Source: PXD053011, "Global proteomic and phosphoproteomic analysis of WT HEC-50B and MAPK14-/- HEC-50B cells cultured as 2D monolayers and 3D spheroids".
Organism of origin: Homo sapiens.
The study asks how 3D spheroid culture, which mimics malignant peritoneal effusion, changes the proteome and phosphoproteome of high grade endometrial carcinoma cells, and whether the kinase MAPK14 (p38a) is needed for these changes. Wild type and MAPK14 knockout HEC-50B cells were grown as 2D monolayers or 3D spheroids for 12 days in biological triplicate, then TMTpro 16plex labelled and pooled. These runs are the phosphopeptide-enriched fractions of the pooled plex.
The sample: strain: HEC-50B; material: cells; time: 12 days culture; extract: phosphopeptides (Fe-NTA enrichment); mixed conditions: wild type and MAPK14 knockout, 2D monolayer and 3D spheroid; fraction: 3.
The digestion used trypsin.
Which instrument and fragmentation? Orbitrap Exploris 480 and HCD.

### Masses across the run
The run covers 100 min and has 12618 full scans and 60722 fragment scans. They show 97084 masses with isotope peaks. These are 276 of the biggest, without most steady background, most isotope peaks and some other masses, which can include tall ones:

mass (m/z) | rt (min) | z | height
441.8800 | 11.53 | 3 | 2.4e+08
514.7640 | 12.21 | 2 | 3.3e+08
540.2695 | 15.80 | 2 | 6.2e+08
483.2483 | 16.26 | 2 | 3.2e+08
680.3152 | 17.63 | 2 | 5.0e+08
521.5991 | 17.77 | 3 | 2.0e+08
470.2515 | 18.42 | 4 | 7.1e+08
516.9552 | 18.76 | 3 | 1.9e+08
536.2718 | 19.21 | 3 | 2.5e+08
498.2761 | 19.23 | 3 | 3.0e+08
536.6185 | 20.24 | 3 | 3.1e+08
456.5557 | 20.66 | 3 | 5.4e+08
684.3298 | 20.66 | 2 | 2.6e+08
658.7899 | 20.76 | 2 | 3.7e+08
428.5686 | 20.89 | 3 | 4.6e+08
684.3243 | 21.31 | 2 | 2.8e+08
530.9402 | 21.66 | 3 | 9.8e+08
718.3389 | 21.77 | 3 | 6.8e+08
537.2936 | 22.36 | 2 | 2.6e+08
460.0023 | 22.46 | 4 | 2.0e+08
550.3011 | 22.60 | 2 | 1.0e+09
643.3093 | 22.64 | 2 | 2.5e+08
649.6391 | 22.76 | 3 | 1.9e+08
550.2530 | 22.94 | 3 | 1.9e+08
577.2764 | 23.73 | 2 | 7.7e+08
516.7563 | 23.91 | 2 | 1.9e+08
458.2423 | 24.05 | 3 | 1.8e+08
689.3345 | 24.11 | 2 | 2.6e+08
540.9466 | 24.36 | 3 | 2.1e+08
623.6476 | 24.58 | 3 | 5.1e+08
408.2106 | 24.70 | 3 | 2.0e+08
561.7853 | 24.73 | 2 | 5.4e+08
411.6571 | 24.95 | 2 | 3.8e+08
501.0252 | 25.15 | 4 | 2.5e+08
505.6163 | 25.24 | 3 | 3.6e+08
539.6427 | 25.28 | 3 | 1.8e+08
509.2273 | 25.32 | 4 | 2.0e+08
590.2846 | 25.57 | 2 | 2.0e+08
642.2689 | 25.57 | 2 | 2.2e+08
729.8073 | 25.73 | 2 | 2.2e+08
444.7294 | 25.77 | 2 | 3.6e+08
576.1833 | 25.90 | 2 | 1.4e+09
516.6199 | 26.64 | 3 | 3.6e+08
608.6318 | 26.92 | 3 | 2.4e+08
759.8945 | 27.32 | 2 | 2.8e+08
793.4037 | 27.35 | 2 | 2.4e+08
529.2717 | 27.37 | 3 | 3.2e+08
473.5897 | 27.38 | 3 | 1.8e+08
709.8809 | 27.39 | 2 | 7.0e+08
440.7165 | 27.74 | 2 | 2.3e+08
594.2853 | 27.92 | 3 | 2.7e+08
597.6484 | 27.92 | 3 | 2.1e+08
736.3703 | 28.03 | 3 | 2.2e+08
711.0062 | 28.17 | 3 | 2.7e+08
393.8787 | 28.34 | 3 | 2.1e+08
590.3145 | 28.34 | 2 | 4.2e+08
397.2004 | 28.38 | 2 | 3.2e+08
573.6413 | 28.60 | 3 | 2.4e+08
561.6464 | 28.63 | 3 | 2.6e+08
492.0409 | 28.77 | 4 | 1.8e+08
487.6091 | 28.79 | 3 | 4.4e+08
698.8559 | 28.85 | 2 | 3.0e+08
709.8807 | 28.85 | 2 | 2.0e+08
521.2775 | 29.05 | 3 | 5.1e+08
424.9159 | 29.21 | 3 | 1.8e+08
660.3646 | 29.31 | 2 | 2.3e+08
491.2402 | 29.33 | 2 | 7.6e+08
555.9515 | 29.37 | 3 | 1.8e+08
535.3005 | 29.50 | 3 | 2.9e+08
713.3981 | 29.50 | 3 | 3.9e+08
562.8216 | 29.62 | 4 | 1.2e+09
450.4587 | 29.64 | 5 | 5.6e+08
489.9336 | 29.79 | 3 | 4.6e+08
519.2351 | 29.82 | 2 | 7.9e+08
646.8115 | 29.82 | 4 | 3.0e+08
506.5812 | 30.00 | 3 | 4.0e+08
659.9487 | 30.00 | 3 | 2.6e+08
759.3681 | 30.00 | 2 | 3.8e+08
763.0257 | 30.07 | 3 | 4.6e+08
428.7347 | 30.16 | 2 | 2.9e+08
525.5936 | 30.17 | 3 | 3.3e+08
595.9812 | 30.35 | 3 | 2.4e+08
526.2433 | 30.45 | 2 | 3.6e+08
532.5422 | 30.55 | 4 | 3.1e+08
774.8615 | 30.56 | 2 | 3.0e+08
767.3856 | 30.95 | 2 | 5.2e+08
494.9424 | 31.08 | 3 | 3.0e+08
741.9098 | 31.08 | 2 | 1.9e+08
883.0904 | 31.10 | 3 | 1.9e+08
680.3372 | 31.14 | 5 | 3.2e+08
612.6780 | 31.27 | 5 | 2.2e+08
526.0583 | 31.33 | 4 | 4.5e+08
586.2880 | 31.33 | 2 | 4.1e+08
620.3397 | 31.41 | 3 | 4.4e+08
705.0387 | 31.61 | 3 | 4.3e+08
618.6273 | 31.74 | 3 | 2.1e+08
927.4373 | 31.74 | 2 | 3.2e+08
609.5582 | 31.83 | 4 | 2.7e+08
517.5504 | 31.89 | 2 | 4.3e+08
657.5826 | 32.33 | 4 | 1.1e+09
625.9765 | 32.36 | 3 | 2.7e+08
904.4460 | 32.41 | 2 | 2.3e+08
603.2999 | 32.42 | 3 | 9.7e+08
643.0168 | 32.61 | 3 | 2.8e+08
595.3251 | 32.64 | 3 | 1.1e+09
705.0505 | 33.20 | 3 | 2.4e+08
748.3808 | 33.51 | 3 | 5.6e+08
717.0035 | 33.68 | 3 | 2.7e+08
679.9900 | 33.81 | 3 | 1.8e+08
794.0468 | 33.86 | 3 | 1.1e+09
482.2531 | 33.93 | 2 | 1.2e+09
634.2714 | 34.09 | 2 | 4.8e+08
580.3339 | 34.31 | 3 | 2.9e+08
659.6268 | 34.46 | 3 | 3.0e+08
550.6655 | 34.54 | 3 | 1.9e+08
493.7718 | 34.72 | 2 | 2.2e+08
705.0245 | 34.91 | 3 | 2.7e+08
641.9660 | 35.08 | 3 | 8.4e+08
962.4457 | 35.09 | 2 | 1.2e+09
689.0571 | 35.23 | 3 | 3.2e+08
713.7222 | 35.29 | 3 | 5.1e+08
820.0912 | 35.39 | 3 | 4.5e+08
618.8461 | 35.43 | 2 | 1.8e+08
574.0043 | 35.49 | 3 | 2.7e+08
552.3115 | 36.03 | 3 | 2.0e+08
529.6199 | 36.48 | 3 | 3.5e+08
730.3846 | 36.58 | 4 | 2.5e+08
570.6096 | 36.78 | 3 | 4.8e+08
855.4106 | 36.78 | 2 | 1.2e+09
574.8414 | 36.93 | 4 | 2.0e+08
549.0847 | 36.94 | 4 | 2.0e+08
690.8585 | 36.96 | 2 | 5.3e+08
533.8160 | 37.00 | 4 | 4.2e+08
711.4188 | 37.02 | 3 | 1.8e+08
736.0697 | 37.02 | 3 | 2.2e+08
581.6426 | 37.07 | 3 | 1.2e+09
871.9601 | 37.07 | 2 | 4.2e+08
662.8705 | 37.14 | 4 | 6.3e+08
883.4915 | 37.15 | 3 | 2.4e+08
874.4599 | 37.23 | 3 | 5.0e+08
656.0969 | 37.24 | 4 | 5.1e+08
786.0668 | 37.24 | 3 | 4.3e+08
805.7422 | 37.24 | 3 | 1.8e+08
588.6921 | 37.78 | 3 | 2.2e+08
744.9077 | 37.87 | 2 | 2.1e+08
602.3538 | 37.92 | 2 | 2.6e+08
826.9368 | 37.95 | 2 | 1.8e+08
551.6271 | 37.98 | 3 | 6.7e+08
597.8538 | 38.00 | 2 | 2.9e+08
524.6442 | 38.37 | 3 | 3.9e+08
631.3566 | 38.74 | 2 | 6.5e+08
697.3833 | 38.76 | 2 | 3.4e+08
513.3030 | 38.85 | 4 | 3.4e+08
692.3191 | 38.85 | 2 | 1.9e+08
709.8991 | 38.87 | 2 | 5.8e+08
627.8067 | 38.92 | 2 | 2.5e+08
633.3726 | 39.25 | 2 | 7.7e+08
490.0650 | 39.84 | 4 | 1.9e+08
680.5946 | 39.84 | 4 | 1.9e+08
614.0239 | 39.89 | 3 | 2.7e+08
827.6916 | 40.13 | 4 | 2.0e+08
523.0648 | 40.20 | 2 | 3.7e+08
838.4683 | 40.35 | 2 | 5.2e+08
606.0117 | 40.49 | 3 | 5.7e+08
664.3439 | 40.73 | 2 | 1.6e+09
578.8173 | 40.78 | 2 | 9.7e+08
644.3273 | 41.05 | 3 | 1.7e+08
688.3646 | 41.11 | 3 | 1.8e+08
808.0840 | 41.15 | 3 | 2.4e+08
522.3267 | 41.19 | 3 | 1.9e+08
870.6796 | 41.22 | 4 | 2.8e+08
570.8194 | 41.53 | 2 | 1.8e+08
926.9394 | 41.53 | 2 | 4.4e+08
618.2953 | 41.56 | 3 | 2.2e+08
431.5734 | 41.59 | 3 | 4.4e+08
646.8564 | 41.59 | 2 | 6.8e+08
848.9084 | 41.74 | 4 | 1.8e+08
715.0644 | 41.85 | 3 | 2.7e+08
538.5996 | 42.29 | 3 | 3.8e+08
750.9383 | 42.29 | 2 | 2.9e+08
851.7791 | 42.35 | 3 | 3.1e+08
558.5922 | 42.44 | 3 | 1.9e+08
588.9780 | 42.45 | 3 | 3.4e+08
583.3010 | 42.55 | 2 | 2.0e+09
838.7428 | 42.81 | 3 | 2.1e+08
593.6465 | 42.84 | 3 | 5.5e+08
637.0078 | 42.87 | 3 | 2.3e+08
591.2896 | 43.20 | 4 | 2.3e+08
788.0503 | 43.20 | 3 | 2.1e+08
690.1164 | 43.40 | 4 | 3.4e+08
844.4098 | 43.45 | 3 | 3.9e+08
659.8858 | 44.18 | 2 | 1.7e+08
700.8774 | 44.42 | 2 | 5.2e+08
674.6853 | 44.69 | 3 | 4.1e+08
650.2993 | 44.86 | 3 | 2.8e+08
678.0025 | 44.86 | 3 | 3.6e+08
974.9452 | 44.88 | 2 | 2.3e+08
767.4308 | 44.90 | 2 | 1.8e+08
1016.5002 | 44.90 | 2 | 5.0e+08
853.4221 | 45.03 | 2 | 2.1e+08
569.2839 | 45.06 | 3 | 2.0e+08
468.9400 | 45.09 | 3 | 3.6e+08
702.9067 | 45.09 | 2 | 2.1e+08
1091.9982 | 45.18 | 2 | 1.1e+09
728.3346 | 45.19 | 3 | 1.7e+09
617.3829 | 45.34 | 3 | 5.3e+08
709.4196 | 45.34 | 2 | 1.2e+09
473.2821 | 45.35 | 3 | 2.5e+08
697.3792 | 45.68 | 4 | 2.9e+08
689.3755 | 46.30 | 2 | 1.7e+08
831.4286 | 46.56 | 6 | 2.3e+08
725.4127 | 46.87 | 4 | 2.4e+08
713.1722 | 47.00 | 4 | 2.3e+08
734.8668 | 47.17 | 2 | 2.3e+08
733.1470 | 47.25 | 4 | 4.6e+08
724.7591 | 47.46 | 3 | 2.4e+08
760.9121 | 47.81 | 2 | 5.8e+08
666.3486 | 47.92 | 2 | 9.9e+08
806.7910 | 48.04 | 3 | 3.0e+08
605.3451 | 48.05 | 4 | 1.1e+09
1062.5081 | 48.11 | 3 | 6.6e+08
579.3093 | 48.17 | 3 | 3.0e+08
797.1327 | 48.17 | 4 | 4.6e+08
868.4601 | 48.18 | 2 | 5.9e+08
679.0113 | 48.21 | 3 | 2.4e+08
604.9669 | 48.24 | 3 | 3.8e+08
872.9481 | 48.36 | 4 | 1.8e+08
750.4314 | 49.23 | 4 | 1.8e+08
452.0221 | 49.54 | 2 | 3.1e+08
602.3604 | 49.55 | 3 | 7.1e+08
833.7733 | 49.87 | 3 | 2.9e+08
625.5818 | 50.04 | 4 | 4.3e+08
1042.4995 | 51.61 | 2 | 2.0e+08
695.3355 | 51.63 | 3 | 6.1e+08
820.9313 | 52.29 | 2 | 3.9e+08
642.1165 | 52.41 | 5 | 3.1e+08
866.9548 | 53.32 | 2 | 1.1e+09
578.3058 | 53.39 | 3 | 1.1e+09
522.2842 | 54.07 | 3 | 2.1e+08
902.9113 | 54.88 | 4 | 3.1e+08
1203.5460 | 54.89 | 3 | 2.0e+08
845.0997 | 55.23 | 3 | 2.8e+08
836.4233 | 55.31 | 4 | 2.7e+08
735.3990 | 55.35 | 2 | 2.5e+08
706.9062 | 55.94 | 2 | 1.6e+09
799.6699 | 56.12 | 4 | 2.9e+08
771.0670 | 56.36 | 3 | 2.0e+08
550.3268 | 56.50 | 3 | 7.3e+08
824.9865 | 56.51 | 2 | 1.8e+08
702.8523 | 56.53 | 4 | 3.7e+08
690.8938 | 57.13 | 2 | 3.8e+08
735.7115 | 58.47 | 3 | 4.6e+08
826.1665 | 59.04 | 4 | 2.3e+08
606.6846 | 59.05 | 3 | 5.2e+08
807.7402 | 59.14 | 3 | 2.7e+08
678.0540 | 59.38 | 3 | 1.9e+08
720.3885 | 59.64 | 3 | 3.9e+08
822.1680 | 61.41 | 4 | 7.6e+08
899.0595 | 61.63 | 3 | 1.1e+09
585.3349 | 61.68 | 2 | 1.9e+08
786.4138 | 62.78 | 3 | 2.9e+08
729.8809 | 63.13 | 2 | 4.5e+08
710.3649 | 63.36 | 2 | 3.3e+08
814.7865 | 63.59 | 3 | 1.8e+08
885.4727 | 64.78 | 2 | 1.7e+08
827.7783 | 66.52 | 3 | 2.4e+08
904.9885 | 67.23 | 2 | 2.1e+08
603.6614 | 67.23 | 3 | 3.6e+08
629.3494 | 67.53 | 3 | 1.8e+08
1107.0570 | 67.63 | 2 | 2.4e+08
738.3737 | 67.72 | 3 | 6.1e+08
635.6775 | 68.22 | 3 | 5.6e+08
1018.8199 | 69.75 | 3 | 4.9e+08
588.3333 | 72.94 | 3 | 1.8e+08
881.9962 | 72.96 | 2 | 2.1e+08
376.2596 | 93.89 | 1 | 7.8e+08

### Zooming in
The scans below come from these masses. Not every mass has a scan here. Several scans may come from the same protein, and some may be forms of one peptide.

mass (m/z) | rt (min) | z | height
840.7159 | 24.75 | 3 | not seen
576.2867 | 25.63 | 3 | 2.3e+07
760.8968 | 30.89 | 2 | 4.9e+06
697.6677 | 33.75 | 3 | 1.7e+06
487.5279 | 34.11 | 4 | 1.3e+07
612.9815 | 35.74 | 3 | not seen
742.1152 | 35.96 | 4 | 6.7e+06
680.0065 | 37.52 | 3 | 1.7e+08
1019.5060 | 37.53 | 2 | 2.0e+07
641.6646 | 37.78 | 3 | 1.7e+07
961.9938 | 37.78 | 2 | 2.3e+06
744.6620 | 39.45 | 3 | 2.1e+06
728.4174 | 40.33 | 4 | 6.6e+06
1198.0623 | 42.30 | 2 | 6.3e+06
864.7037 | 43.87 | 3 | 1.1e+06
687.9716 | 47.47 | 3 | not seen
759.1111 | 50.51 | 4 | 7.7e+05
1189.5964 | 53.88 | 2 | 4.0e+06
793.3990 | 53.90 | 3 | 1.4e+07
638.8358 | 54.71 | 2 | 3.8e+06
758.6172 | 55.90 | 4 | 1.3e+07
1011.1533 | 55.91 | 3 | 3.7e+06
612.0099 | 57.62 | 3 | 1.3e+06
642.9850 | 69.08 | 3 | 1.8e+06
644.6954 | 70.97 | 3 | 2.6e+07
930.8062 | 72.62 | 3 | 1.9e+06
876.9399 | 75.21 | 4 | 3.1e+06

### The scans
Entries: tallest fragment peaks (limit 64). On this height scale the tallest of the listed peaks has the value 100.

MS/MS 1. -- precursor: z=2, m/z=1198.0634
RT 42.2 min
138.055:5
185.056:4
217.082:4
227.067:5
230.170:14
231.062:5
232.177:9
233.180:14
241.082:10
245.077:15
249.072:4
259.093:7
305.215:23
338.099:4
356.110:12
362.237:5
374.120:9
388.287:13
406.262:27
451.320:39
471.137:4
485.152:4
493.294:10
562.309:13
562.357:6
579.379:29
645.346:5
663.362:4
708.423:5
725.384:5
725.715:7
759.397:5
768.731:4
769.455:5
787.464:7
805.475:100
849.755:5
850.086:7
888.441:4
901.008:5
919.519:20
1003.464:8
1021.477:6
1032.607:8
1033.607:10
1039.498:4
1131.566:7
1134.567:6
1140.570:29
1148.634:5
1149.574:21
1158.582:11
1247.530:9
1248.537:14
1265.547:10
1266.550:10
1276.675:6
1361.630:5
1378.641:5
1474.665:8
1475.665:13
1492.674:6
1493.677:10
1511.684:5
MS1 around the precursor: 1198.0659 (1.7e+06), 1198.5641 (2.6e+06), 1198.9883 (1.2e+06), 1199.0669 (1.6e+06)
Explained peaks: y(1) at 451.320, y(2) at 579.379, y(3) at 708.423, y(4) at 805.475, y(5) at 919.519, y(6) at 1032.607, y(8) at 1276.675, b(1) at 406.262, b(2) at 493.294, y(2)-17 at 562.357, y(4)-18 at 787.464, b(4)-98 at 663.362, b(7)-98 at 1021.477, b(9)-98 at 1265.547, b(10)-98 at 1378.641, b(11)-98 at 1492.674, ED-28 internal at 217.082, ED-18 internal at 227.067, ED internal at 245.077, EDE-18 internal at 356.110, EDE internal at 374.120, cleaved tag at 305.215, y(6) 13C at 1033.607, b(9)-98 13C at 1266.550, b(11)-98 13C at 1493.677
First choice: [TMTpro]-TSS[Phospho]TNEDEDLNPEQK[TMTpro] [more likely than not, 80%]; alternatively [TMTpro]-TSST[Phospho]NEDEDLNPEQK[TMTpro] [less likely, 20%]

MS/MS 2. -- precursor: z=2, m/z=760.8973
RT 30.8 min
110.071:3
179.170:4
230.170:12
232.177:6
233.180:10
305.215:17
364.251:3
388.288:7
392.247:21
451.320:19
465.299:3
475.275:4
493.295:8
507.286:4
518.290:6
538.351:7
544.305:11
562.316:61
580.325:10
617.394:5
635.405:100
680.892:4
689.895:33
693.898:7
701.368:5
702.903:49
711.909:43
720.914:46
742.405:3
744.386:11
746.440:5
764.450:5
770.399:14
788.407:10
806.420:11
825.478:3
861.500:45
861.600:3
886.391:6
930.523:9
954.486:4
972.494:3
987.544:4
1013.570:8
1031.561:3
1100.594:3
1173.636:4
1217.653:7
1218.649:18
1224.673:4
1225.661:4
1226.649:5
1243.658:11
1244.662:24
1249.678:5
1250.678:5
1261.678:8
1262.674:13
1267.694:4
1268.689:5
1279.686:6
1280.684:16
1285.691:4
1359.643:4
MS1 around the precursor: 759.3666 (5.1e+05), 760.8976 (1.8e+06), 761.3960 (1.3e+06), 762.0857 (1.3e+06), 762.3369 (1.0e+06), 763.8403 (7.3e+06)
Explained peaks: y(1) at 451.320, y(2) at 538.351, y(3) at 635.405, y(4) at 764.450, y(5) at 861.500, b(1) at 392.247, b(2) at 493.295, b(5) at 886.391, y(3)-18 at 617.394, y(4)-18 at 746.440, y(6)-98 at 930.523, y(7)-98 at 1031.561, b(3)-98 at 562.316, b(5)-98 at 788.407, b(7)-98 at 972.494, a(1) at 364.251, a(2) at 465.299, parent-98^2+ at 711.909, cleaved tag at 305.215
First choice: [TMTpro]-STS[Phospho]PEPSK[TMTpro] [almost certain, 99%]

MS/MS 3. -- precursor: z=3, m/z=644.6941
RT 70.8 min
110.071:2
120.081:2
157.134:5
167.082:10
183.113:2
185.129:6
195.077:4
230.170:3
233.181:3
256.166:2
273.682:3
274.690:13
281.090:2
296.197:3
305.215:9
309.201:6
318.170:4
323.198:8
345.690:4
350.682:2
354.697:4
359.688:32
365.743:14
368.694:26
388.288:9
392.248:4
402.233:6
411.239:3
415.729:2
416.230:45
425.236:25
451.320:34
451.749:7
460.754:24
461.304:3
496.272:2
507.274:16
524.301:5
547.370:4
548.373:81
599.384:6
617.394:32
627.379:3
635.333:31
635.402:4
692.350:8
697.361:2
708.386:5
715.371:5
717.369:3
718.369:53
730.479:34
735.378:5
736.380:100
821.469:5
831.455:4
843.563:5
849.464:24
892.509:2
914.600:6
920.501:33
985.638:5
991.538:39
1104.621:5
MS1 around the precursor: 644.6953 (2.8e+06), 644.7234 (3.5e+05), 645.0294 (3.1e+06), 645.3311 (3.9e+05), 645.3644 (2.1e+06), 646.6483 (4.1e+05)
Explained peaks: y(1) at 451.320, y(2) at 548.373, y(2)^2+ at 274.690, y(3) at 715.371, b(1) at 392.248, b(2) at 507.274, b(3) at 635.333, b(4) at 736.380, b(5) at 849.464, b(6) at 920.501, b(7) at 991.538, b(8) at 1104.621, y(3)-98 at 617.394, y(3)-18 at 697.361, y(3)-98^2+ at 309.201, y(4)-98 at 730.479, y(4)-98^2+ at 365.743, y(5)-98 at 843.563, y(6)-98 at 914.600, y(7)-98 at 985.638, b(4)-18 at 718.369, b(5)-18 at 831.455, a(4) at 708.386, a(5) at 821.469, a(6) at 892.509, LA-28 internal at 157.134, LA internal at 185.129, LAA internal at 256.166, LS[Phospho] internal at 281.090, cleaved tag at 305.215
First choice: [TMTpro]-SDQTLAALLS[Phospho]PK[TMTpro] [almost certain, 99%]

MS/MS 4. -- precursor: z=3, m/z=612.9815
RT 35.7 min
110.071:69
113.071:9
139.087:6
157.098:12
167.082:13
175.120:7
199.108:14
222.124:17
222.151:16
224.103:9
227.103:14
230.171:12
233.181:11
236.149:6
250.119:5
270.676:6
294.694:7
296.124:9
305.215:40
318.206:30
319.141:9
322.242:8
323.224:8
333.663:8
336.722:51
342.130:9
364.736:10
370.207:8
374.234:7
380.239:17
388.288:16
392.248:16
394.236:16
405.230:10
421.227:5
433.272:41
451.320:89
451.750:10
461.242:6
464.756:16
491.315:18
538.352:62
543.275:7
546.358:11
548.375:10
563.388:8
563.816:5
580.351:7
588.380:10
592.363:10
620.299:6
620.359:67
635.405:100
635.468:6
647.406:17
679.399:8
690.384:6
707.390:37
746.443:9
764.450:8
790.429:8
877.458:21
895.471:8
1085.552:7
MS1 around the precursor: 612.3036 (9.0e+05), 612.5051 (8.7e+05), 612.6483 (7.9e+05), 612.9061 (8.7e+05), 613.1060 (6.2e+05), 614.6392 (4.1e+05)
Explained peaks: y(1) at 451.320, y(2) at 538.352, y(3) at 635.405, y(3)^2+ at 318.206, y(4) at 764.450, b(1) at 392.248, b(2) at 491.315, b(3) at 620.359, b(4) at 707.390, y(4)-18 at 746.443, b(5)-18 at 790.429, b(6)-98 at 877.458, a(3) at 592.363, a(4) at 679.399, PE-28 internal at 199.108, PE internal at 227.103, cleaved tag at 305.215
First choice: [TMTpro]-SVESTS[Phospho]PEPSK[TMTpro] selected as M+1 [more likely than not, 80%]; alternatively [TMTpro]-SVEST[Phospho]SPEPSK[TMTpro] selected as M+1 [less likely, 15%]

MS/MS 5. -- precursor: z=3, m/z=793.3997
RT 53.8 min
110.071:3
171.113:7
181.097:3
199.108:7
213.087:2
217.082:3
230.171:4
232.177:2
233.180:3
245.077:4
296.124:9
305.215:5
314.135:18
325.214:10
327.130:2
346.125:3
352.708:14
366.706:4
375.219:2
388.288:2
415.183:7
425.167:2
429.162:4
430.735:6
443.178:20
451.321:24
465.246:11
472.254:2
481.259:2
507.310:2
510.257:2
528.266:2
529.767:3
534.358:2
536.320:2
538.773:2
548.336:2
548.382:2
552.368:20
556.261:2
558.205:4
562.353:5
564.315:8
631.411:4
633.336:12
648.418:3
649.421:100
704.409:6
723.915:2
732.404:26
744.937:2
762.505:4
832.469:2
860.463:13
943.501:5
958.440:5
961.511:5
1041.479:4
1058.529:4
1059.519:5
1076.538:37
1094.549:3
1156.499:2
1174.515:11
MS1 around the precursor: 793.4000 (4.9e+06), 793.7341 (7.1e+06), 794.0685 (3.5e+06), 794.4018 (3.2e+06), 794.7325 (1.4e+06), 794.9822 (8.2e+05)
Explained peaks: y(1) at 451.321, y(2) at 552.368, y(3) at 649.421, y(3)^2+ at 325.214, y(4) at 762.505, b(1) at 465.246, b(2) at 564.315, b(5) at 958.440, b(7) at 1174.515, y(2)-18 at 534.358, y(3)-18 at 631.411, b(3)-98 at 633.336, b(4)-98 at 732.404, b(5)-98 at 860.463, b(6)-98 at 961.511, b(6)-18 at 1041.479, b(7)-98 at 1076.538, b(7)-18 at 1156.499, a(2) at 536.320, PT-28 internal at 171.113, PT-18 internal at 181.097, PT internal at 199.108, DP internal at 213.087, TD internal at 217.082, DE internal at 245.077, TDP-18 internal at 296.124, TDP internal at 314.135, TDE internal at 346.125, TDPT internal at 415.183, DPTD internal at 429.162, PTDE internal at 443.178, PTDEI internal at 556.261, cleaved tag at 305.215
First choice: [TMTpro]-C[Carbamidomethyl]VS[Phospho]VQTDPTDEIPTK[TMTpro] [almost certain, 99%]

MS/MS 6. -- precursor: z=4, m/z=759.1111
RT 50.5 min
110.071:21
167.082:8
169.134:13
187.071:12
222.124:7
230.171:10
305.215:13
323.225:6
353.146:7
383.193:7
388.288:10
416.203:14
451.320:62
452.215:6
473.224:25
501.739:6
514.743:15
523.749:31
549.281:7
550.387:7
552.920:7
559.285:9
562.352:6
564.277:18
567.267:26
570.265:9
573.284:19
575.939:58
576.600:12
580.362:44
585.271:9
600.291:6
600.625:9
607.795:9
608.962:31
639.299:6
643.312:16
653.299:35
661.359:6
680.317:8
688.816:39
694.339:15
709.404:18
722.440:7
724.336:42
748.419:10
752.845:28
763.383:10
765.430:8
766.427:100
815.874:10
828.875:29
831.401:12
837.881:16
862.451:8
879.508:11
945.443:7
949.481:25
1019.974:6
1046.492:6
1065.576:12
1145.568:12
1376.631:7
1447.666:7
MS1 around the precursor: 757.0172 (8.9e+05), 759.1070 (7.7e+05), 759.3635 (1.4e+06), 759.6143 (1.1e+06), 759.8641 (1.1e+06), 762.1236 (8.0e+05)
Explained peaks: y(1) at 451.320, y(2) at 580.362, y(3) at 709.404, y(4) at 766.427, y(5) at 879.508, y(7) at 1065.576, b(3) at 694.339, b(4) at 831.401, b(4)^2+ at 416.203, b(5) at 945.443, b(5)^2+ at 473.224, b(6) at 1046.492, b(6)^2+ at 523.749, b(7) at 1145.568, b(7)^2+ at 573.284, b(8)^2+ at 653.299, b(9) at 1376.631, b(9)^2+ at 688.816, b(10) at 1447.666, b(10)^2+ at 724.336, b(11)^2+ at 752.845, y(2)-18 at 562.352, y(4)-18 at 748.419, b(6)-18^2+ at 514.743, b(7)-18^2+ at 564.277, b(13)-98^2+ at 837.881, GE internal at 187.071, PVGE internal at 383.193, imm(H) at 110.071, cleaved tag at 305.215
First choice: [TMTpro]-EMEHNTVC[Carbamidomethyl]AAGTS[Phospho]PVGEIGEEK[TMTpro] [highly likely, 85%]; alternatively [TMTpro]-EMEHNTVC[Carbamidomethyl]AAGT[Phospho]SPVGEIGEEK[TMTpro] [less likely, 10%]

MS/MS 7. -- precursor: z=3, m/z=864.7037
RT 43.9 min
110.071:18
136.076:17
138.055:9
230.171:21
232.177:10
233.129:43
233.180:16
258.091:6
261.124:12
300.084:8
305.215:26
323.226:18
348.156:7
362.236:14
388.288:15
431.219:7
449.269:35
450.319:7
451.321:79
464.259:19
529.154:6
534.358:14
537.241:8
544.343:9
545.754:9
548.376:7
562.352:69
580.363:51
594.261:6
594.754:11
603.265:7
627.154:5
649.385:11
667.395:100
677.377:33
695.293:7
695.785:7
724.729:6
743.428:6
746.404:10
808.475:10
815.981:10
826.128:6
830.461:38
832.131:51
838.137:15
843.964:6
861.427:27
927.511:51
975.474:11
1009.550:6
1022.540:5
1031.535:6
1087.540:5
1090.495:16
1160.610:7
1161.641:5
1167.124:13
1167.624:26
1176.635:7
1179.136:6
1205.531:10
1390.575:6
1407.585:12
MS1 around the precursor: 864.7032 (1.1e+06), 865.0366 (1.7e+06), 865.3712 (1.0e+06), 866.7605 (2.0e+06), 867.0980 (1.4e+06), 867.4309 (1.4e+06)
Explained peaks: y(1) at 451.321, y(2) at 580.363, y(3) at 667.395, y(4) at 830.461, y(5) at 927.511, y(5)^2+ at 464.259, y(6) at 1087.540, b(1) at 362.236, b(2) at 449.269, b(3) at 562.352, b(4) at 677.377, y(3)-18 at 649.385, b(3)-18 at 544.343, b(5)-98 at 746.404, b(6)-98 at 861.427, b(7)-98 at 975.474, b(8)-98 at 1090.495, b(9)-98 at 1205.531, b(11)-98 at 1407.585, a(3) at 534.358, PY-28 internal at 233.129, C[Carbamidomethyl]P internal at 258.091, PY internal at 261.124, PYS internal at 348.156, imm(Y) at 136.076, cleaved tag at 305.215
First choice: [TMTpro]-GSLDS[Phospho]DNDDSDC[Carbamidomethyl]PYSEK[TMTpro] [almost certain, 99%]

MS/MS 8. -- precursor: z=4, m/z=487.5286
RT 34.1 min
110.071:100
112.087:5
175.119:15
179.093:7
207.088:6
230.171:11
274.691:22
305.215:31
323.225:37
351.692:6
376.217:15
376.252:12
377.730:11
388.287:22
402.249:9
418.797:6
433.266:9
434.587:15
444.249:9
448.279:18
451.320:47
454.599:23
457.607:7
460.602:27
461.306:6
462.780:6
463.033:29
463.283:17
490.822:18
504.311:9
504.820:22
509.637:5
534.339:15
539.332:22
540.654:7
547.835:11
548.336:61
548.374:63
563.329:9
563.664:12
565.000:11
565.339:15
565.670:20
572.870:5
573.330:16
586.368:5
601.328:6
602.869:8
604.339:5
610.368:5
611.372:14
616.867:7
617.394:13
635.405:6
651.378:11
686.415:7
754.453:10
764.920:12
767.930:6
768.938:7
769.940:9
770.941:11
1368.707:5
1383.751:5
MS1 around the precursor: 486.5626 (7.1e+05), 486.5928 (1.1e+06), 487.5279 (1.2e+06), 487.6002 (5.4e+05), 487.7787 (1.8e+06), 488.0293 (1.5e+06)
Explained peaks: y(1) at 451.320, b(1) at 433.266, b(3) at 617.394, b(9) at 1368.707, y(5)-18^2+ at 462.780, y(9)-18 at 1383.751, cleaved tag at 305.215
First choice: [TMTpro]-QIAVC[Carbamidomethyl]ESIYQK[TMTpro] [about even, 60%]

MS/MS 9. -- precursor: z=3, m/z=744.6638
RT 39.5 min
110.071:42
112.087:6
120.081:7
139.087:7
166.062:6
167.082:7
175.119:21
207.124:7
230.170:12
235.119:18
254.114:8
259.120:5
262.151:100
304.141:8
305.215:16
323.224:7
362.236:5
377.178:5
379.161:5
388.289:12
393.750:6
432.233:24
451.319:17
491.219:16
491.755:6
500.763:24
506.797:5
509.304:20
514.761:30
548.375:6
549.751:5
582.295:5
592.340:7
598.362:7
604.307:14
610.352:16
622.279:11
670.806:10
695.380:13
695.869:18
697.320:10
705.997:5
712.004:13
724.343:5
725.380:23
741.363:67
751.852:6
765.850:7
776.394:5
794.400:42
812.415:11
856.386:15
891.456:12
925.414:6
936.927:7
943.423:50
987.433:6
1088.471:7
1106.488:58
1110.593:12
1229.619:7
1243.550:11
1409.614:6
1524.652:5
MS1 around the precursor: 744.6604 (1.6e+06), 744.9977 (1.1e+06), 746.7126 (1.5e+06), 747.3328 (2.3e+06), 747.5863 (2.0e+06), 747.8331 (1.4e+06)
Explained peaks: y(1) at 175.119, y(2) at 262.151, y(3) at 377.178, y(4) at 491.219, y(5) at 604.307, y(6) at 741.363, y(7) at 856.386, y(8) at 943.423, y(9) at 1106.488, y(10) at 1243.550, y(10)^2+ at 622.279, y(11)^2+ at 670.806, b(1) at 362.236, b(2) at 509.304, b(3) at 610.352, b(4) at 725.380, y(6)-17 at 724.343, y(8)-18 at 925.414, y(9)-18 at 1088.471, y(12)-98 at 1409.614, y(13)-98 at 1524.652, b(3)-18 at 592.340, b(5)-98 at 794.400, b(6)-98 at 891.456, b(7)-98^2+ at 514.761, b(10)-98^2+ at 697.320, b(11)-98^2+ at 765.850, b(14)-98^2+ at 936.927, parent-98^3+ at 712.004, PH-28 internal at 207.124, PH internal at 235.119, imm(H) at 110.071, imm(R-17) at 112.087, imm(F) at 120.081, cleaved tag at 305.215
First choice: [TMTpro]-GFTDS[Phospho]PHYSDHLNDSR [almost certain, 99%]

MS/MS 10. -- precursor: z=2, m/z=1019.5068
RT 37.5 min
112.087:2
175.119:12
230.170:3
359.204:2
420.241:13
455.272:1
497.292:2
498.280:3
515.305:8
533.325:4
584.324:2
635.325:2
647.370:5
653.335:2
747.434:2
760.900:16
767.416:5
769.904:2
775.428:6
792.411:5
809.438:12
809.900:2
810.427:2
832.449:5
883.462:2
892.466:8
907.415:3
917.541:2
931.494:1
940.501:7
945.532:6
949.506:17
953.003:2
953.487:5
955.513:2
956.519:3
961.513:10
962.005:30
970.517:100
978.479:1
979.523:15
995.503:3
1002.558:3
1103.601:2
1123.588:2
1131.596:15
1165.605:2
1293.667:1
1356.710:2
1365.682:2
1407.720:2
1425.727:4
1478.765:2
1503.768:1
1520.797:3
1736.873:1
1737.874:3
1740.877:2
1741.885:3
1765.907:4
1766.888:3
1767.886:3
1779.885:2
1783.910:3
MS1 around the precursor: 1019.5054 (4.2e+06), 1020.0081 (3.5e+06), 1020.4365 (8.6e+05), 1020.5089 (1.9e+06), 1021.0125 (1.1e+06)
Explained peaks: y(1) at 175.119, y(4) at 515.305, y(7) at 907.415, b(1) at 420.241, b(2) at 533.325, b(3) at 647.370, b(4) at 775.428, b(5) at 832.449, b(6) at 945.532, b(7) at 1002.558, b(8) at 1131.596, b(10) at 1356.710, y(4)-18 at 497.292, y(4)-17 at 498.280, y(5)-98 at 584.324, y(7)-98 at 809.438, y(9)-98 at 995.503, y(11)-98 at 1165.605, y(12)-98 at 1293.667, y(13)-98 at 1407.720, y(14)-98 at 1520.797, y(14)-98^2+ at 760.900, b(11)-98 at 1425.727, b(14)-98 at 1765.907, b(14)-98^2+ at 883.462, a(4) at 747.434, a(6) at 917.541, a(8) at 1103.601, parent-98^2+ at 970.517, imm(R-17) at 112.087
First choice: [TMTpro]-DLNQGIGEPQS[Phospho]PSRR [almost certain, 99%]

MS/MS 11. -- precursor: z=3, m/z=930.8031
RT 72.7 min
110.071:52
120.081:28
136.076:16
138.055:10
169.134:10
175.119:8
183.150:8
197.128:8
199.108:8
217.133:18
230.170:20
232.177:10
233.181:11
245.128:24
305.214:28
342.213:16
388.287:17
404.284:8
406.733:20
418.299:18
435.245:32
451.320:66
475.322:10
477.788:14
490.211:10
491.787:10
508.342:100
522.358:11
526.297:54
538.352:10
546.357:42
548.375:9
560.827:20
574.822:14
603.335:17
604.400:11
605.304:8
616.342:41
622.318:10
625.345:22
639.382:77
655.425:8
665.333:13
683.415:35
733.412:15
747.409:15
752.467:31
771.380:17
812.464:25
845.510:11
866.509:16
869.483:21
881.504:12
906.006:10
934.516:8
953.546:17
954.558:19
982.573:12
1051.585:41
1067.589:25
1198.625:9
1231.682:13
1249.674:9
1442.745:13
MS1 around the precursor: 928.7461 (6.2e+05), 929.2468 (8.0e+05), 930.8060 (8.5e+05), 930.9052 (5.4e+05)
Explained peaks: y(1) at 451.320, y(2) at 508.342, y(3) at 639.382, y(4) at 752.467, y(5) at 866.509, y(6) at 953.546, y(7) at 1067.589, y(8) at 1198.625, y(10) at 1442.745, b(1) at 418.299, b(2) at 475.322, b(3) at 546.357, b(4) at 683.415, b(4)^2+ at 342.213, b(5) at 812.464, b(5)^2+ at 406.733, b(6) at 869.483, b(6)^2+ at 435.245, b(7) at 982.573, b(7)^2+ at 491.787, b(8)-98 at 1051.585, b(8)-98^2+ at 526.297, b(9)-98^2+ at 574.822, b(10)-98^2+ at 625.345, b(10)-18^2+ at 665.333, b(12)-98^2+ at 747.409, a(4) at 655.425, PT internal at 199.108, PF-28 internal at 217.133, PF internal at 245.128, PFMN internal at 490.211, imm(H) at 110.071, imm(F) at 120.081, cleaved tag at 305.214
First choice: [TMTpro]-LGAHEGLS[Phospho]PTPFMNSNLMGK[TMTpro] selected as M+1 [almost certain, 99%]

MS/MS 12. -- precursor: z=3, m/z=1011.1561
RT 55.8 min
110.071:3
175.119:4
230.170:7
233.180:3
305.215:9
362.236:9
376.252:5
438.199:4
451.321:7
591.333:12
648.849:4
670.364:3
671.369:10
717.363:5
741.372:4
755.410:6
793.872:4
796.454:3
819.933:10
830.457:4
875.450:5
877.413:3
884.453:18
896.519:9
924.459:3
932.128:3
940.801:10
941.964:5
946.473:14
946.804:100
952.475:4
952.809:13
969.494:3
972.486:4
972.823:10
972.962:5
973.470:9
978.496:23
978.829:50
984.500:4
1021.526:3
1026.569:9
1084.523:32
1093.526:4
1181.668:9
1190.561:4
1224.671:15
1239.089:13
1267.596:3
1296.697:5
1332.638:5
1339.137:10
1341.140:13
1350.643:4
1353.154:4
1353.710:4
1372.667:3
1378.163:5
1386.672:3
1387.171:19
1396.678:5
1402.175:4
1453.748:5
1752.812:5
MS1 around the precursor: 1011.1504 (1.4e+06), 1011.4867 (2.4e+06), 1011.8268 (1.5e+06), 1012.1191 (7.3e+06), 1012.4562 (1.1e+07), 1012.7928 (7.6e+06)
Explained peaks: y(1) at 451.321, y(6) at 896.519, y(8) at 1181.668, y(8)^2+ at 591.333, y(9) at 1296.697, y(9)^2+ at 648.849, b(1) at 376.252, b(5) at 796.454, b(10) at 1453.748, b(13)-98 at 1752.812, parent-98^3+ at 978.496, cleaved tag at 305.215, parent-98^3+ 13C at 978.829
First choice: [TMTpro]-ATYGVWAERDS[Phospho]DDERPSFGGK[TMTpro] [highly likely, 85%]

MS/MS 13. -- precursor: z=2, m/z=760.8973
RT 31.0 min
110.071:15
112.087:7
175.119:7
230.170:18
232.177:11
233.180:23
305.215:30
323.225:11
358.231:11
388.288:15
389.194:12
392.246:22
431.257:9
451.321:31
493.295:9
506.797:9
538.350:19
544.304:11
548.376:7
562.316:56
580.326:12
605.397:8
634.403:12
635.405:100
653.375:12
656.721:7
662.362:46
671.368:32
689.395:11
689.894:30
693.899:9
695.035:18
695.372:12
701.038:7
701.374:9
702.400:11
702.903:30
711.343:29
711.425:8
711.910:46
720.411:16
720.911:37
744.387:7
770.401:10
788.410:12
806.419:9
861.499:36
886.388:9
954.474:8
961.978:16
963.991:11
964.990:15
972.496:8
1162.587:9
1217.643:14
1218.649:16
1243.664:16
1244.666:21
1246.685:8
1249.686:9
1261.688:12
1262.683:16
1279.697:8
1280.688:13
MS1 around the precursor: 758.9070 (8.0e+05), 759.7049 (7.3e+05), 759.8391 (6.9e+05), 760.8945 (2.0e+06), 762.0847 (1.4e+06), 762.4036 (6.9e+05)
The same precursor as scan 2 and at about the same time. The peaks in common include scan 2's b(1), b(2), b(5), y(1), y(2), y(3) and y(5).
Explained peaks: y(1) at 451.321, y(2) at 538.350, y(3) at 635.405, y(5) at 861.499, y(5)^2+ at 431.257, b(1) at 392.246, b(2) at 493.295, b(5) at 886.388, b(3)-98 at 562.316, b(5)-98 at 788.410, b(7)-98 at 972.496, parent-98^2+ at 711.910, cleaved tag at 305.215
First choice: [TMTpro]-STS[Phospho]PEPSK[TMTpro] [almost certain, 99%]

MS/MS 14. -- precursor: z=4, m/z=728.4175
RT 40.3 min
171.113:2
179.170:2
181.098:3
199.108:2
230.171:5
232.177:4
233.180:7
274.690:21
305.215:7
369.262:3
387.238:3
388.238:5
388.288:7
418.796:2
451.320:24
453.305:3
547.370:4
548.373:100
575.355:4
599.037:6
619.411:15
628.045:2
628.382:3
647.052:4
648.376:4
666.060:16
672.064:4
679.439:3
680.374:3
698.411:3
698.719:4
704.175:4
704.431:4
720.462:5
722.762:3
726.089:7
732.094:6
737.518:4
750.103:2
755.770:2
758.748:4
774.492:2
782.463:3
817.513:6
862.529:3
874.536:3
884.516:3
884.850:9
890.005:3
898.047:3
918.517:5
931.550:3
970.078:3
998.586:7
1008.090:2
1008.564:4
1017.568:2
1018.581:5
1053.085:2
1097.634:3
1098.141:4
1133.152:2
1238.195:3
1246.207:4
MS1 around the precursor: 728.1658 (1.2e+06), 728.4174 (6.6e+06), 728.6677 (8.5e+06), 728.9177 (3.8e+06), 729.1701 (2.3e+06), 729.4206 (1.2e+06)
Explained peaks: y(1) at 451.320, y(2) at 548.373, y(2)^2+ at 274.690, y(3) at 619.411, y(4) at 720.462, y(5) at 817.513, y(6) at 874.536, y(7) at 931.550, y(8) at 1018.581, b(1) at 737.518, b(1)^2+ at 369.262, b(2)^2+ at 418.796, b(11)^3+ at 698.719, b(3)-98^2+ at 453.305, b(7)-98^2+ at 862.529, b(8)-98^2+ at 898.047, b(10)-98^2+ at 970.078, b(11)-98^2+ at 998.586, b(13)-98^2+ at 1097.634, b(14)-98^2+ at 1133.152, PT-28 internal at 171.113, PT-18 internal at 181.098, PT internal at 199.108, cleaved tag at 305.215, b(13)-98^2+ 13C at 1098.141
First choice: [TMTpro]-K[TMTpro]VS[Phospho]K[TMTpro]QEEASGGPTAPK[TMTpro] [almost certain, 99%]

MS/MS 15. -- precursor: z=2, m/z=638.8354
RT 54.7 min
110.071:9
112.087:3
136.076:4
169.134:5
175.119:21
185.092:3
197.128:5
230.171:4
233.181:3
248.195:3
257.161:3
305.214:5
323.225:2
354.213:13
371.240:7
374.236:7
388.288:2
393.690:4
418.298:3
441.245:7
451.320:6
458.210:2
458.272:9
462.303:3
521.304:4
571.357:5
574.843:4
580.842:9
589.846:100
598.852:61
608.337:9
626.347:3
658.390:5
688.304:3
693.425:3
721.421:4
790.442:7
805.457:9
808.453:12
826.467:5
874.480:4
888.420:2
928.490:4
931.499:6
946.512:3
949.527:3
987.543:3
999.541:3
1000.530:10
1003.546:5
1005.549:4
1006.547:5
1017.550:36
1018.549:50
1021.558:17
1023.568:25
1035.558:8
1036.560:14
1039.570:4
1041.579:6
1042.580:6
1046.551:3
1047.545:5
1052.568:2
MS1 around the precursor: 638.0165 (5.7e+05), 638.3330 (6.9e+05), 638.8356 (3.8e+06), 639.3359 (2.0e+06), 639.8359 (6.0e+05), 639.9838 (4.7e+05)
Explained peaks: y(1) at 175.119, y(3) at 371.240, y(4) at 458.272, y(5) at 571.357, y(6) at 658.390, y(7) at 805.457, y(2)-17 at 257.161, y(3)-17 at 354.213, y(4)-17 at 441.245, b(2)-98 at 521.304, b(3)-98 at 608.337, b(3)-18 at 688.304, b(4)-98 at 721.421, b(5)-98 at 808.453, b(5)-18 at 888.420, parent-98^2+ at 589.846, imm(R-17) at 112.087, cleaved tag at 305.214
First choice: [TMTpro]-S[Phospho]FSISPVR [almost certain, 99%]

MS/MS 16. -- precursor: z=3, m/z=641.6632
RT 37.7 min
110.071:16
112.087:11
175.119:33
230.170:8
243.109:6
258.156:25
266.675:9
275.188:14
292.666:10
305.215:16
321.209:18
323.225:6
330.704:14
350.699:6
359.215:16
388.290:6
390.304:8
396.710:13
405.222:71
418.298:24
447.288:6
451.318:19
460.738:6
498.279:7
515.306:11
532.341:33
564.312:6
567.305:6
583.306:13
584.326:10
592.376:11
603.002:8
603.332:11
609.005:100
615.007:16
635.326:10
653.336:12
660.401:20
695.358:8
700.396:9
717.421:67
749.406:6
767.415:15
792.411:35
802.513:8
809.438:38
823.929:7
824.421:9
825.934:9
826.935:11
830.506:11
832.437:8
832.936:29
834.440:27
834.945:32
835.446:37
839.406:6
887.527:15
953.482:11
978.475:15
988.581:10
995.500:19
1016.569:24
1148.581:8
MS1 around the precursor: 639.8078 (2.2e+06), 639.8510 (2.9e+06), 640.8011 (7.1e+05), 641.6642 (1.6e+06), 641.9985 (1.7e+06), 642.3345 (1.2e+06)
Relative to scan 10, this peptide measures about 115.03 Da lighter. Recurring here: that scan's y(1) and y(4). Shifted by that mass: that scan's b(2) to 418.298 (b(1) here), b(3) to 532.341 (b(2) here), b(4) to 660.401 (b(3) here), b(5) to 717.421 (b(4) here), b(6) to 830.506 (b(5) here).
Explained peaks: y(1) at 175.119, y(4) at 515.306, y(4)^2+ at 258.156, b(1) at 418.298, b(2) at 532.341, b(3) at 660.401, b(4) at 717.421, b(5) at 830.506, b(6) at 887.527, b(7) at 1016.569, y(4)-17 at 498.279, y(5)-98 at 584.326, y(5)-98^2+ at 292.666, y(7)-98 at 809.438, y(7)-98^2+ at 405.222, y(9)-98 at 995.500, y(11)-98^2+ at 583.306, b(4)-17 at 700.396, a(1) at 390.304, a(5) at 802.513, a(7) at 988.581, parent-98^3+ at 609.005, NQ internal at 243.109, imm(R-17) at 112.087, cleaved tag at 305.215
First choice: [TMTpro]-LNQGIGEPQS[Phospho]PSRR [almost certain, 99%]

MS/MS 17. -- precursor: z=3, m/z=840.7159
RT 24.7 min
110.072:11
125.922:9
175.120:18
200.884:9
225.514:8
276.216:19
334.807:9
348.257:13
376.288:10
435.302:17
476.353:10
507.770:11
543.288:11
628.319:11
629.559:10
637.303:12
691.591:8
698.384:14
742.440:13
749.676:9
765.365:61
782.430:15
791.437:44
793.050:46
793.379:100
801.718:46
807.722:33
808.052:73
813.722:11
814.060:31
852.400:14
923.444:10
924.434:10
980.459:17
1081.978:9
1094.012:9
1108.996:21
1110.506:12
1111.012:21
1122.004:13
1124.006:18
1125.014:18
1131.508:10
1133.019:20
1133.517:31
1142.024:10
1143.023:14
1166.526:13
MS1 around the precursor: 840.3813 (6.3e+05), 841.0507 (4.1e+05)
Explained peaks: y(1) at 175.120, y(5) at 637.303, y(6) at 765.365, y(7) at 852.400, y(8) at 923.444, y(9) at 980.459, y(11) at 1166.526, b(6)^2+ at 507.770, b(7)^2+ at 543.288, b(9)-98^2+ at 628.319, a(1) at 348.257, parent-98^3+ at 807.722, imm(H) at 110.072, parent-98^3+ 13C at 808.052
First choice: [TMTpro]-AHRDTEATS[Phospho]GEGASQSNNFR selected as M+1 [more likely than not, 75%]; alternatively [TMTpro]-AHRDTEAT[Phospho]SGEGASQSNNFR selected as M+1 [less likely, 15%]

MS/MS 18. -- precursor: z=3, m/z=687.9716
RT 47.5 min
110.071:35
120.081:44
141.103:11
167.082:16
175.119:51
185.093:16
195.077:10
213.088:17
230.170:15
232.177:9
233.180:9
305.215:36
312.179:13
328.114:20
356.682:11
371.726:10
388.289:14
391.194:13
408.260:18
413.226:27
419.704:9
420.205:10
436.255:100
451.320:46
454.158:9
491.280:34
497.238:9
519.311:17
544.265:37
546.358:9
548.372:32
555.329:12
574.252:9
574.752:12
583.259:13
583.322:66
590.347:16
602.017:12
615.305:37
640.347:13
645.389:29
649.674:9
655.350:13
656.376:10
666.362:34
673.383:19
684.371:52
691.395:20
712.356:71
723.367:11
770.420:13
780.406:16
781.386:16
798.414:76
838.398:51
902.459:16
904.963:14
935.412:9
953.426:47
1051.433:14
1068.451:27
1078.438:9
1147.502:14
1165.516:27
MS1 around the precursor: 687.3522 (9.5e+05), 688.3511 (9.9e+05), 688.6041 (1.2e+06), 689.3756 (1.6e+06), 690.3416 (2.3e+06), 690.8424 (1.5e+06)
Explained peaks: y(1) at 175.119, y(2) at 312.179, y(3) at 413.226, y(4) at 544.265, y(5) at 615.305, y(6) at 712.356, y(6)^2+ at 356.682, b(1) at 436.255, b(2) at 583.322, b(3) at 684.371, b(4) at 798.414, y(7)-98^2+ at 391.194, y(8)-98 at 838.398, y(8)-98^2+ at 419.704, y(9)-98 at 953.426, y(10)-98 at 1068.451, y(11)-98^2+ at 583.259, b(3)-18 at 666.362, b(4)-18 at 780.406, b(4)-17 at 781.386, b(8)-17 at 1165.516, a(1) at 408.260, a(2) at 555.329, a(3) at 656.376, a(4) at 770.420, PD-28 internal at 185.093, PD internal at 213.088, PDN[Deamidated] internal at 328.114, imm(H) at 110.071, imm(F) at 120.081, cleaved tag at 305.215, y(8)-98^2+ 13C at 420.205
First choice: [TMTpro]-MFTNPDN[Deamidated]GS[Phospho]PAMTHR selected as M+1 [highly likely, 90%]

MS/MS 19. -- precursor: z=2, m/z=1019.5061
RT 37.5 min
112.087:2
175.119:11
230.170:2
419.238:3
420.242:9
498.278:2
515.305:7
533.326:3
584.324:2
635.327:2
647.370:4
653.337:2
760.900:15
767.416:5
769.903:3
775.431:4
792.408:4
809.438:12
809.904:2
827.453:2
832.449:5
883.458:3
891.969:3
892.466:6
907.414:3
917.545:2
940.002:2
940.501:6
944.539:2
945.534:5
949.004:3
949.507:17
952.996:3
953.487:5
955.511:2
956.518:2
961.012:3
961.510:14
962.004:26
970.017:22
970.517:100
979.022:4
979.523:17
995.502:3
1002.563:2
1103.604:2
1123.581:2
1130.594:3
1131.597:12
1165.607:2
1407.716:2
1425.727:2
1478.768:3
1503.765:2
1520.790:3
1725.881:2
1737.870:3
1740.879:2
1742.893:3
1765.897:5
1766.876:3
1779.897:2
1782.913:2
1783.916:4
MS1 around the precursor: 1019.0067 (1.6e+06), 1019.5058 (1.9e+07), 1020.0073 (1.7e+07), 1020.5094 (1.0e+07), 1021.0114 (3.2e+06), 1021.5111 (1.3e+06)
The same precursor as scan 10 and at about the same time. The peaks in common include scan 10's b(4), b(5), b(6), b(7), b(8), y(1), y(4) and y(7).
Explained peaks: y(1) at 175.119, y(4) at 515.305, y(7) at 907.414, b(1) at 420.242, b(2) at 533.326, b(3) at 647.370, b(4) at 775.431, b(5) at 832.449, b(6) at 945.534, b(7) at 1002.563, b(8) at 1131.597, y(4)-17 at 498.278, y(5)-98 at 584.324, y(7)-98 at 809.438, y(9)-98 at 995.502, y(11)-98 at 1165.607, y(13)-98 at 1407.716, y(14)-98 at 1520.790, y(14)-98^2+ at 760.900, b(11)-98 at 1425.727, b(14)-98^2+ at 883.458, a(8) at 1103.604, parent-98^2+ at 970.517, imm(R-17) at 112.087
First choice: [TMTpro]-DLNQGIGEPQS[Phospho]PSRR [almost certain, 99%]

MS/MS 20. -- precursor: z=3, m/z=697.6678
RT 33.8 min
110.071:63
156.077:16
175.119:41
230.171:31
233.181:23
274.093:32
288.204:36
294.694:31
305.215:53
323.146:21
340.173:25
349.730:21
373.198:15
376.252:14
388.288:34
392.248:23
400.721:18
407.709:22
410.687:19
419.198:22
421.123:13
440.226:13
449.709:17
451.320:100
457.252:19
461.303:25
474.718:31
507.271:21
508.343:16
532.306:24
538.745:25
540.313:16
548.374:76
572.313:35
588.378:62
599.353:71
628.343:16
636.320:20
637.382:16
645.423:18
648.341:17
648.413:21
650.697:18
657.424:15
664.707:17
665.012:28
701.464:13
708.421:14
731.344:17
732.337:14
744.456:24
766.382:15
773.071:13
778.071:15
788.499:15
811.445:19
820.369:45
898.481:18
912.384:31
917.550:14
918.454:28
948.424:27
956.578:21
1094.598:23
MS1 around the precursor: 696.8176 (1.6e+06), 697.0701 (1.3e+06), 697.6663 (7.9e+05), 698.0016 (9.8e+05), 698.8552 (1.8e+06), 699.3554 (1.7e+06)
Explained peaks: y(1) at 451.320, y(2) at 588.378, y(2)^2+ at 294.694, y(3) at 701.464, y(4) at 788.499, y(5) at 917.550, b(1) at 392.248, b(2) at 507.271, b(3) at 636.320, b(5)-98 at 820.369, b(6)-98 at 948.424, parent-98^3+ at 665.012, imm(H) at 110.071, cleaved tag at 305.215
First choice: [TMTpro]-SDES[Phospho]DQQESLHK[TMTpro] [almost certain, 99%]

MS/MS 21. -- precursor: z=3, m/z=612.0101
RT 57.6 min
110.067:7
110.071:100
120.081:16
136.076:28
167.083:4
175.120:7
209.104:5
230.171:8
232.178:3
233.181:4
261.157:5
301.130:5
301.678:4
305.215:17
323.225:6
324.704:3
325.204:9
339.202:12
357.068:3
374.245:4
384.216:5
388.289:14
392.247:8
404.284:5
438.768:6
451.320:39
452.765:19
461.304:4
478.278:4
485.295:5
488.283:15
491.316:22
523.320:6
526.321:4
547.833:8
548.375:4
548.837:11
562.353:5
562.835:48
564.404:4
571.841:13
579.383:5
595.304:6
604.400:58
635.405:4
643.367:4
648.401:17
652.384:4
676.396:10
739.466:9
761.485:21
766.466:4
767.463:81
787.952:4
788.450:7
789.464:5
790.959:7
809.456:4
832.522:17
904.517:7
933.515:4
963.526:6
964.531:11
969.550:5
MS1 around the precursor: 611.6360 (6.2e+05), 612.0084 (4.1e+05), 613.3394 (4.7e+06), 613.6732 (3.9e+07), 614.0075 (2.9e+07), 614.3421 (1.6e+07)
Explained peaks: y(1) at 451.320, y(2) at 579.383, b(1) at 392.247, b(2) at 491.316, b(3) at 604.400, b(4) at 767.463, b(5) at 904.517, b(5)^2+ at 452.765, b(6)^2+ at 488.283, y(2)-17 at 562.353, y(3)-98 at 648.401, y(3)-98^2+ at 324.704, y(4)-98 at 761.485, y(5)-98 at 832.522, y(6)-98^2+ at 485.295, b(9)-98^2+ at 643.367, a(4) at 739.466, HA internal at 209.104, YH internal at 301.130, imm(H) at 110.071, imm(Y) at 136.076, cleaved tag at 305.215
First choice: [TMTpro]-SVIYHALS[Phospho]QK[TMTpro] [almost certain, 99%]

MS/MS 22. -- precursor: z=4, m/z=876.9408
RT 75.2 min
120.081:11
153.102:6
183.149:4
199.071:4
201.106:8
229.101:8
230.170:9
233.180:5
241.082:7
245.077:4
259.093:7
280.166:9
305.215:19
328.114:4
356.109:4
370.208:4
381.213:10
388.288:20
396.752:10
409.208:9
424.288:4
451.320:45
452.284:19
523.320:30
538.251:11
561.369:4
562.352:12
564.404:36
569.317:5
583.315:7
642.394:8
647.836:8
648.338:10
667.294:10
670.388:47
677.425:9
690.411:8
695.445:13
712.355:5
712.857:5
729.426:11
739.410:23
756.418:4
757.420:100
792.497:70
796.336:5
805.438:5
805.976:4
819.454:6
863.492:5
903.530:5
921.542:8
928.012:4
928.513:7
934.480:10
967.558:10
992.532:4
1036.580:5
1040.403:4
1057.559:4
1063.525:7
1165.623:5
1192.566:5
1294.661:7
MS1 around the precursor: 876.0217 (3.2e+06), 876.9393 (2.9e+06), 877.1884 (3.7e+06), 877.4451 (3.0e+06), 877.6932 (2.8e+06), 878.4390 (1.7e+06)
Explained peaks: y(1) at 451.320, y(2) at 564.404, y(3) at 695.445, y(4) at 792.497, y(4)^2+ at 396.752, y(5) at 921.542, y(6)^2+ at 677.425, y(8)^2+ at 805.976, y(9)^2+ at 863.492, y(10)^2+ at 928.012, y(11)^2+ at 992.532, b(1) at 452.284, b(2) at 523.320, b(3) at 670.388, b(4) at 757.420, b(6) at 967.558, y(5)-18 at 903.530, b(4)-18 at 739.410, b(7)-98 at 1036.580, b(8)-98 at 1165.623, b(9)-98 at 1294.661, a(1) at 424.288, a(3) at 642.394, a(4) at 729.426, PM-28 internal at 201.106, PM internal at 229.101, EE-18 internal at 241.082, ED internal at 245.077, EE internal at 259.093, QK[TMTpro] internal at 561.369, K[TMTpro]E internal at 562.352, EQK[TMTpro] internal at 690.411, DEQK[TMTpro] internal at 805.438, EQK[TMTpro]E internal at 819.454, imm(F) at 120.081, cleaved tag at 305.215, y(10)^2+ 13C at 928.513
First choice: [TMTpro]-FAFSPLS[Phospho]EEEEEDEQK[TMTpro]EPMLK[TMTpro] [almost certain, 98%]

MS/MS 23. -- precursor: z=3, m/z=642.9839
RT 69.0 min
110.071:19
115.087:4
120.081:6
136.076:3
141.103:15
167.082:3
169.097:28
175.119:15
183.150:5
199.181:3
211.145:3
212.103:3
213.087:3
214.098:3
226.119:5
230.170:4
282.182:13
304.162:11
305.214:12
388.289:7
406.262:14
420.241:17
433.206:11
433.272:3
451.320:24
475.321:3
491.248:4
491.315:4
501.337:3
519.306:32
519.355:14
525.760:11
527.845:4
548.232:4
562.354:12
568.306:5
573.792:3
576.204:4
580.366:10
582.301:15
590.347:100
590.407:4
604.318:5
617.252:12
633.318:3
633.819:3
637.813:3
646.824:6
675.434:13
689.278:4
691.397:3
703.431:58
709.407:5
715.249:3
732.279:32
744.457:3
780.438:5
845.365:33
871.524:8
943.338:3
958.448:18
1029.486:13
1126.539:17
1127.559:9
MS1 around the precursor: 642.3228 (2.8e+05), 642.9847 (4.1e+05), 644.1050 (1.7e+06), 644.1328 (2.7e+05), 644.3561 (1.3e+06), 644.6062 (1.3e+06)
Explained peaks: y(1) at 175.119, y(2) at 304.162, y(3) at 433.206, y(4) at 548.232, y(7) at 943.338, b(1) at 420.241, b(2) at 519.306, b(3) at 590.347, b(4) at 703.431, b(6) at 871.524, y(5)-98 at 617.252, y(6)-98 at 732.279, y(7)-98 at 845.365, y(8)-98 at 958.448, y(9)-98 at 1029.486, y(10)-98 at 1126.539, a(2) at 491.315, a(3) at 562.354, a(4) at 675.434, PA-28 internal at 141.103, PA internal at 169.097, LP-28 internal at 183.150, LP internal at 211.145, ALP internal at 282.182, cleaved tag at 305.214
First choice: [TMTpro]-DVALPALLDS[Phospho]DEER [almost certain, 99%]

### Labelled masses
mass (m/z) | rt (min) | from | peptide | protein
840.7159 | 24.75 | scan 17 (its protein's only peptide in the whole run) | [TMTpro]-AHRDTEATS[Phospho]GEGASQSNNFR selected as M+1 (site uncertain) | ZNF618 (rests on one peptide)
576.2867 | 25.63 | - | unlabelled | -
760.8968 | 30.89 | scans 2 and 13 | [TMTpro]-STS[Phospho]PEPSK[TMTpro] | SON
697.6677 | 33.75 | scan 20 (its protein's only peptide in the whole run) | [TMTpro]-SDES[Phospho]DQQESLHK[TMTpro] | EIF2B2 (rests on one peptide)
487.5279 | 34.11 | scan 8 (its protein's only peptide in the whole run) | [TMTpro]-QIAVC[Carbamidomethyl]ESIYQK[TMTpro] (uncertain) | SLC9C2, if the peptide is right (rests on one peptide)
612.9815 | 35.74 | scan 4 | [TMTpro]-SVESTS[Phospho]PEPSK[TMTpro] selected as M+1 (site uncertain) | SON
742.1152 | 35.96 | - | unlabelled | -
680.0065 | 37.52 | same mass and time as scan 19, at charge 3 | [TMTpro]-DLNQGIGEPQS[Phospho]PSRR | EFHD2
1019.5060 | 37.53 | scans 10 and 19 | [TMTpro]-DLNQGIGEPQS[Phospho]PSRR | EFHD2
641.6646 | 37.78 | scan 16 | [TMTpro]-LNQGIGEPQS[Phospho]PSRR | EFHD2
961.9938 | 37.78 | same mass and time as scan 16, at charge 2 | [TMTpro]-LNQGIGEPQS[Phospho]PSRR | EFHD2
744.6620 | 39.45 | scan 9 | [TMTpro]-GFTDS[Phospho]PHYSDHLNDSR | TCF12
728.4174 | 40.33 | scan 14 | [TMTpro]-K[TMTpro]VS[Phospho]K[TMTpro]QEEASGGPTAPK[TMTpro] | VASP
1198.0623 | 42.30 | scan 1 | [TMTpro]-TSS[Phospho]TNEDEDLNPEQK[TMTpro] (site uncertain) | TCF12
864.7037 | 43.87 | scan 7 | [TMTpro]-GSLDS[Phospho]DNDDSDC[Carbamidomethyl]PYSEK[TMTpro] | SLC4A4
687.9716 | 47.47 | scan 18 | [TMTpro]-MFTNPDN[Deamidated]GS[Phospho]PAMTHR selected as M+1 | SLC4A4
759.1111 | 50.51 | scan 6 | [TMTpro]-EMEHNTVC[Carbamidomethyl]AAGTS[Phospho]PVGEIGEEK[TMTpro] (site uncertain) | SON
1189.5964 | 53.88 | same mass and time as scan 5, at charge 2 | [TMTpro]-C[Carbamidomethyl]VS[Phospho]VQTDPTDEIPTK[TMTpro] | SON
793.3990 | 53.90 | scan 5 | [TMTpro]-C[Carbamidomethyl]VS[Phospho]VQTDPTDEIPTK[TMTpro] | SON
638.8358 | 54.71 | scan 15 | [TMTpro]-S[Phospho]FSISPVR | SON
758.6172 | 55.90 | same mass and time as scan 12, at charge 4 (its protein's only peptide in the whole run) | [TMTpro]-ATYGVWAERDS[Phospho]DDERPSFGGK[TMTpro] | TFIP11 (rests on one peptide)
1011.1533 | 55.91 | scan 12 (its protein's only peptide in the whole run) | [TMTpro]-ATYGVWAERDS[Phospho]DDERPSFGGK[TMTpro] | TFIP11 (rests on one peptide)
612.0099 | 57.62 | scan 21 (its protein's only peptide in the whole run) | [TMTpro]-SVIYHALS[Phospho]QK[TMTpro] | POP4 (rests on one peptide)
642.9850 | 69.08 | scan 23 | [TMTpro]-DVALPALLDS[Phospho]DEER | TMEM87A
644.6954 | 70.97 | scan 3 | [TMTpro]-SDQTLAALLS[Phospho]PK[TMTpro] | SON
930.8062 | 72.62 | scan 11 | [TMTpro]-LGAHEGLS[Phospho]PTPFMNSNLMGK[TMTpro] selected as M+1 | TCF12
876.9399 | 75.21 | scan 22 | [TMTpro]-FAFSPLS[Phospho]EEEEEDEQK[TMTpro]EPMLK[TMTpro] | TMEM87A

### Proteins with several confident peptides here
- Scans 1, 9 and 11: 3 peptides of Transcription factor 12 (TCF12, Q99081). These scans cover residues 75-110 and 557-571 of its 682 residues.
- Scans 2, 3, 4, 5, 6, 13 and 15: 6 peptides of Protein SON (SON, P18583). These scans cover residues 92-106, 278-288, 1544-1565, 1688-1699 and 2009-2016 of its 2426 residues.
- Scans 7 and 18: 2 peptides of Electrogenic sodium bicarbonate cotransporter 1 (SLC4A4, Q9Y6R1). These scans cover residues 237-251 and 1025-1041 of its 1079 residues.
- Scans 10, 16 and 19: 2 peptides of EF-hand domain-containing protein D2 (EFHD2, Q96C19). These scans cover residues 64-78 of its 240 residues.
- Scans 22 and 23: 2 peptides of Transmembrane protein 87A (TMEM87A, Q8NBN3). These scans cover residues 469-489 and 531-544 of its 555 residues.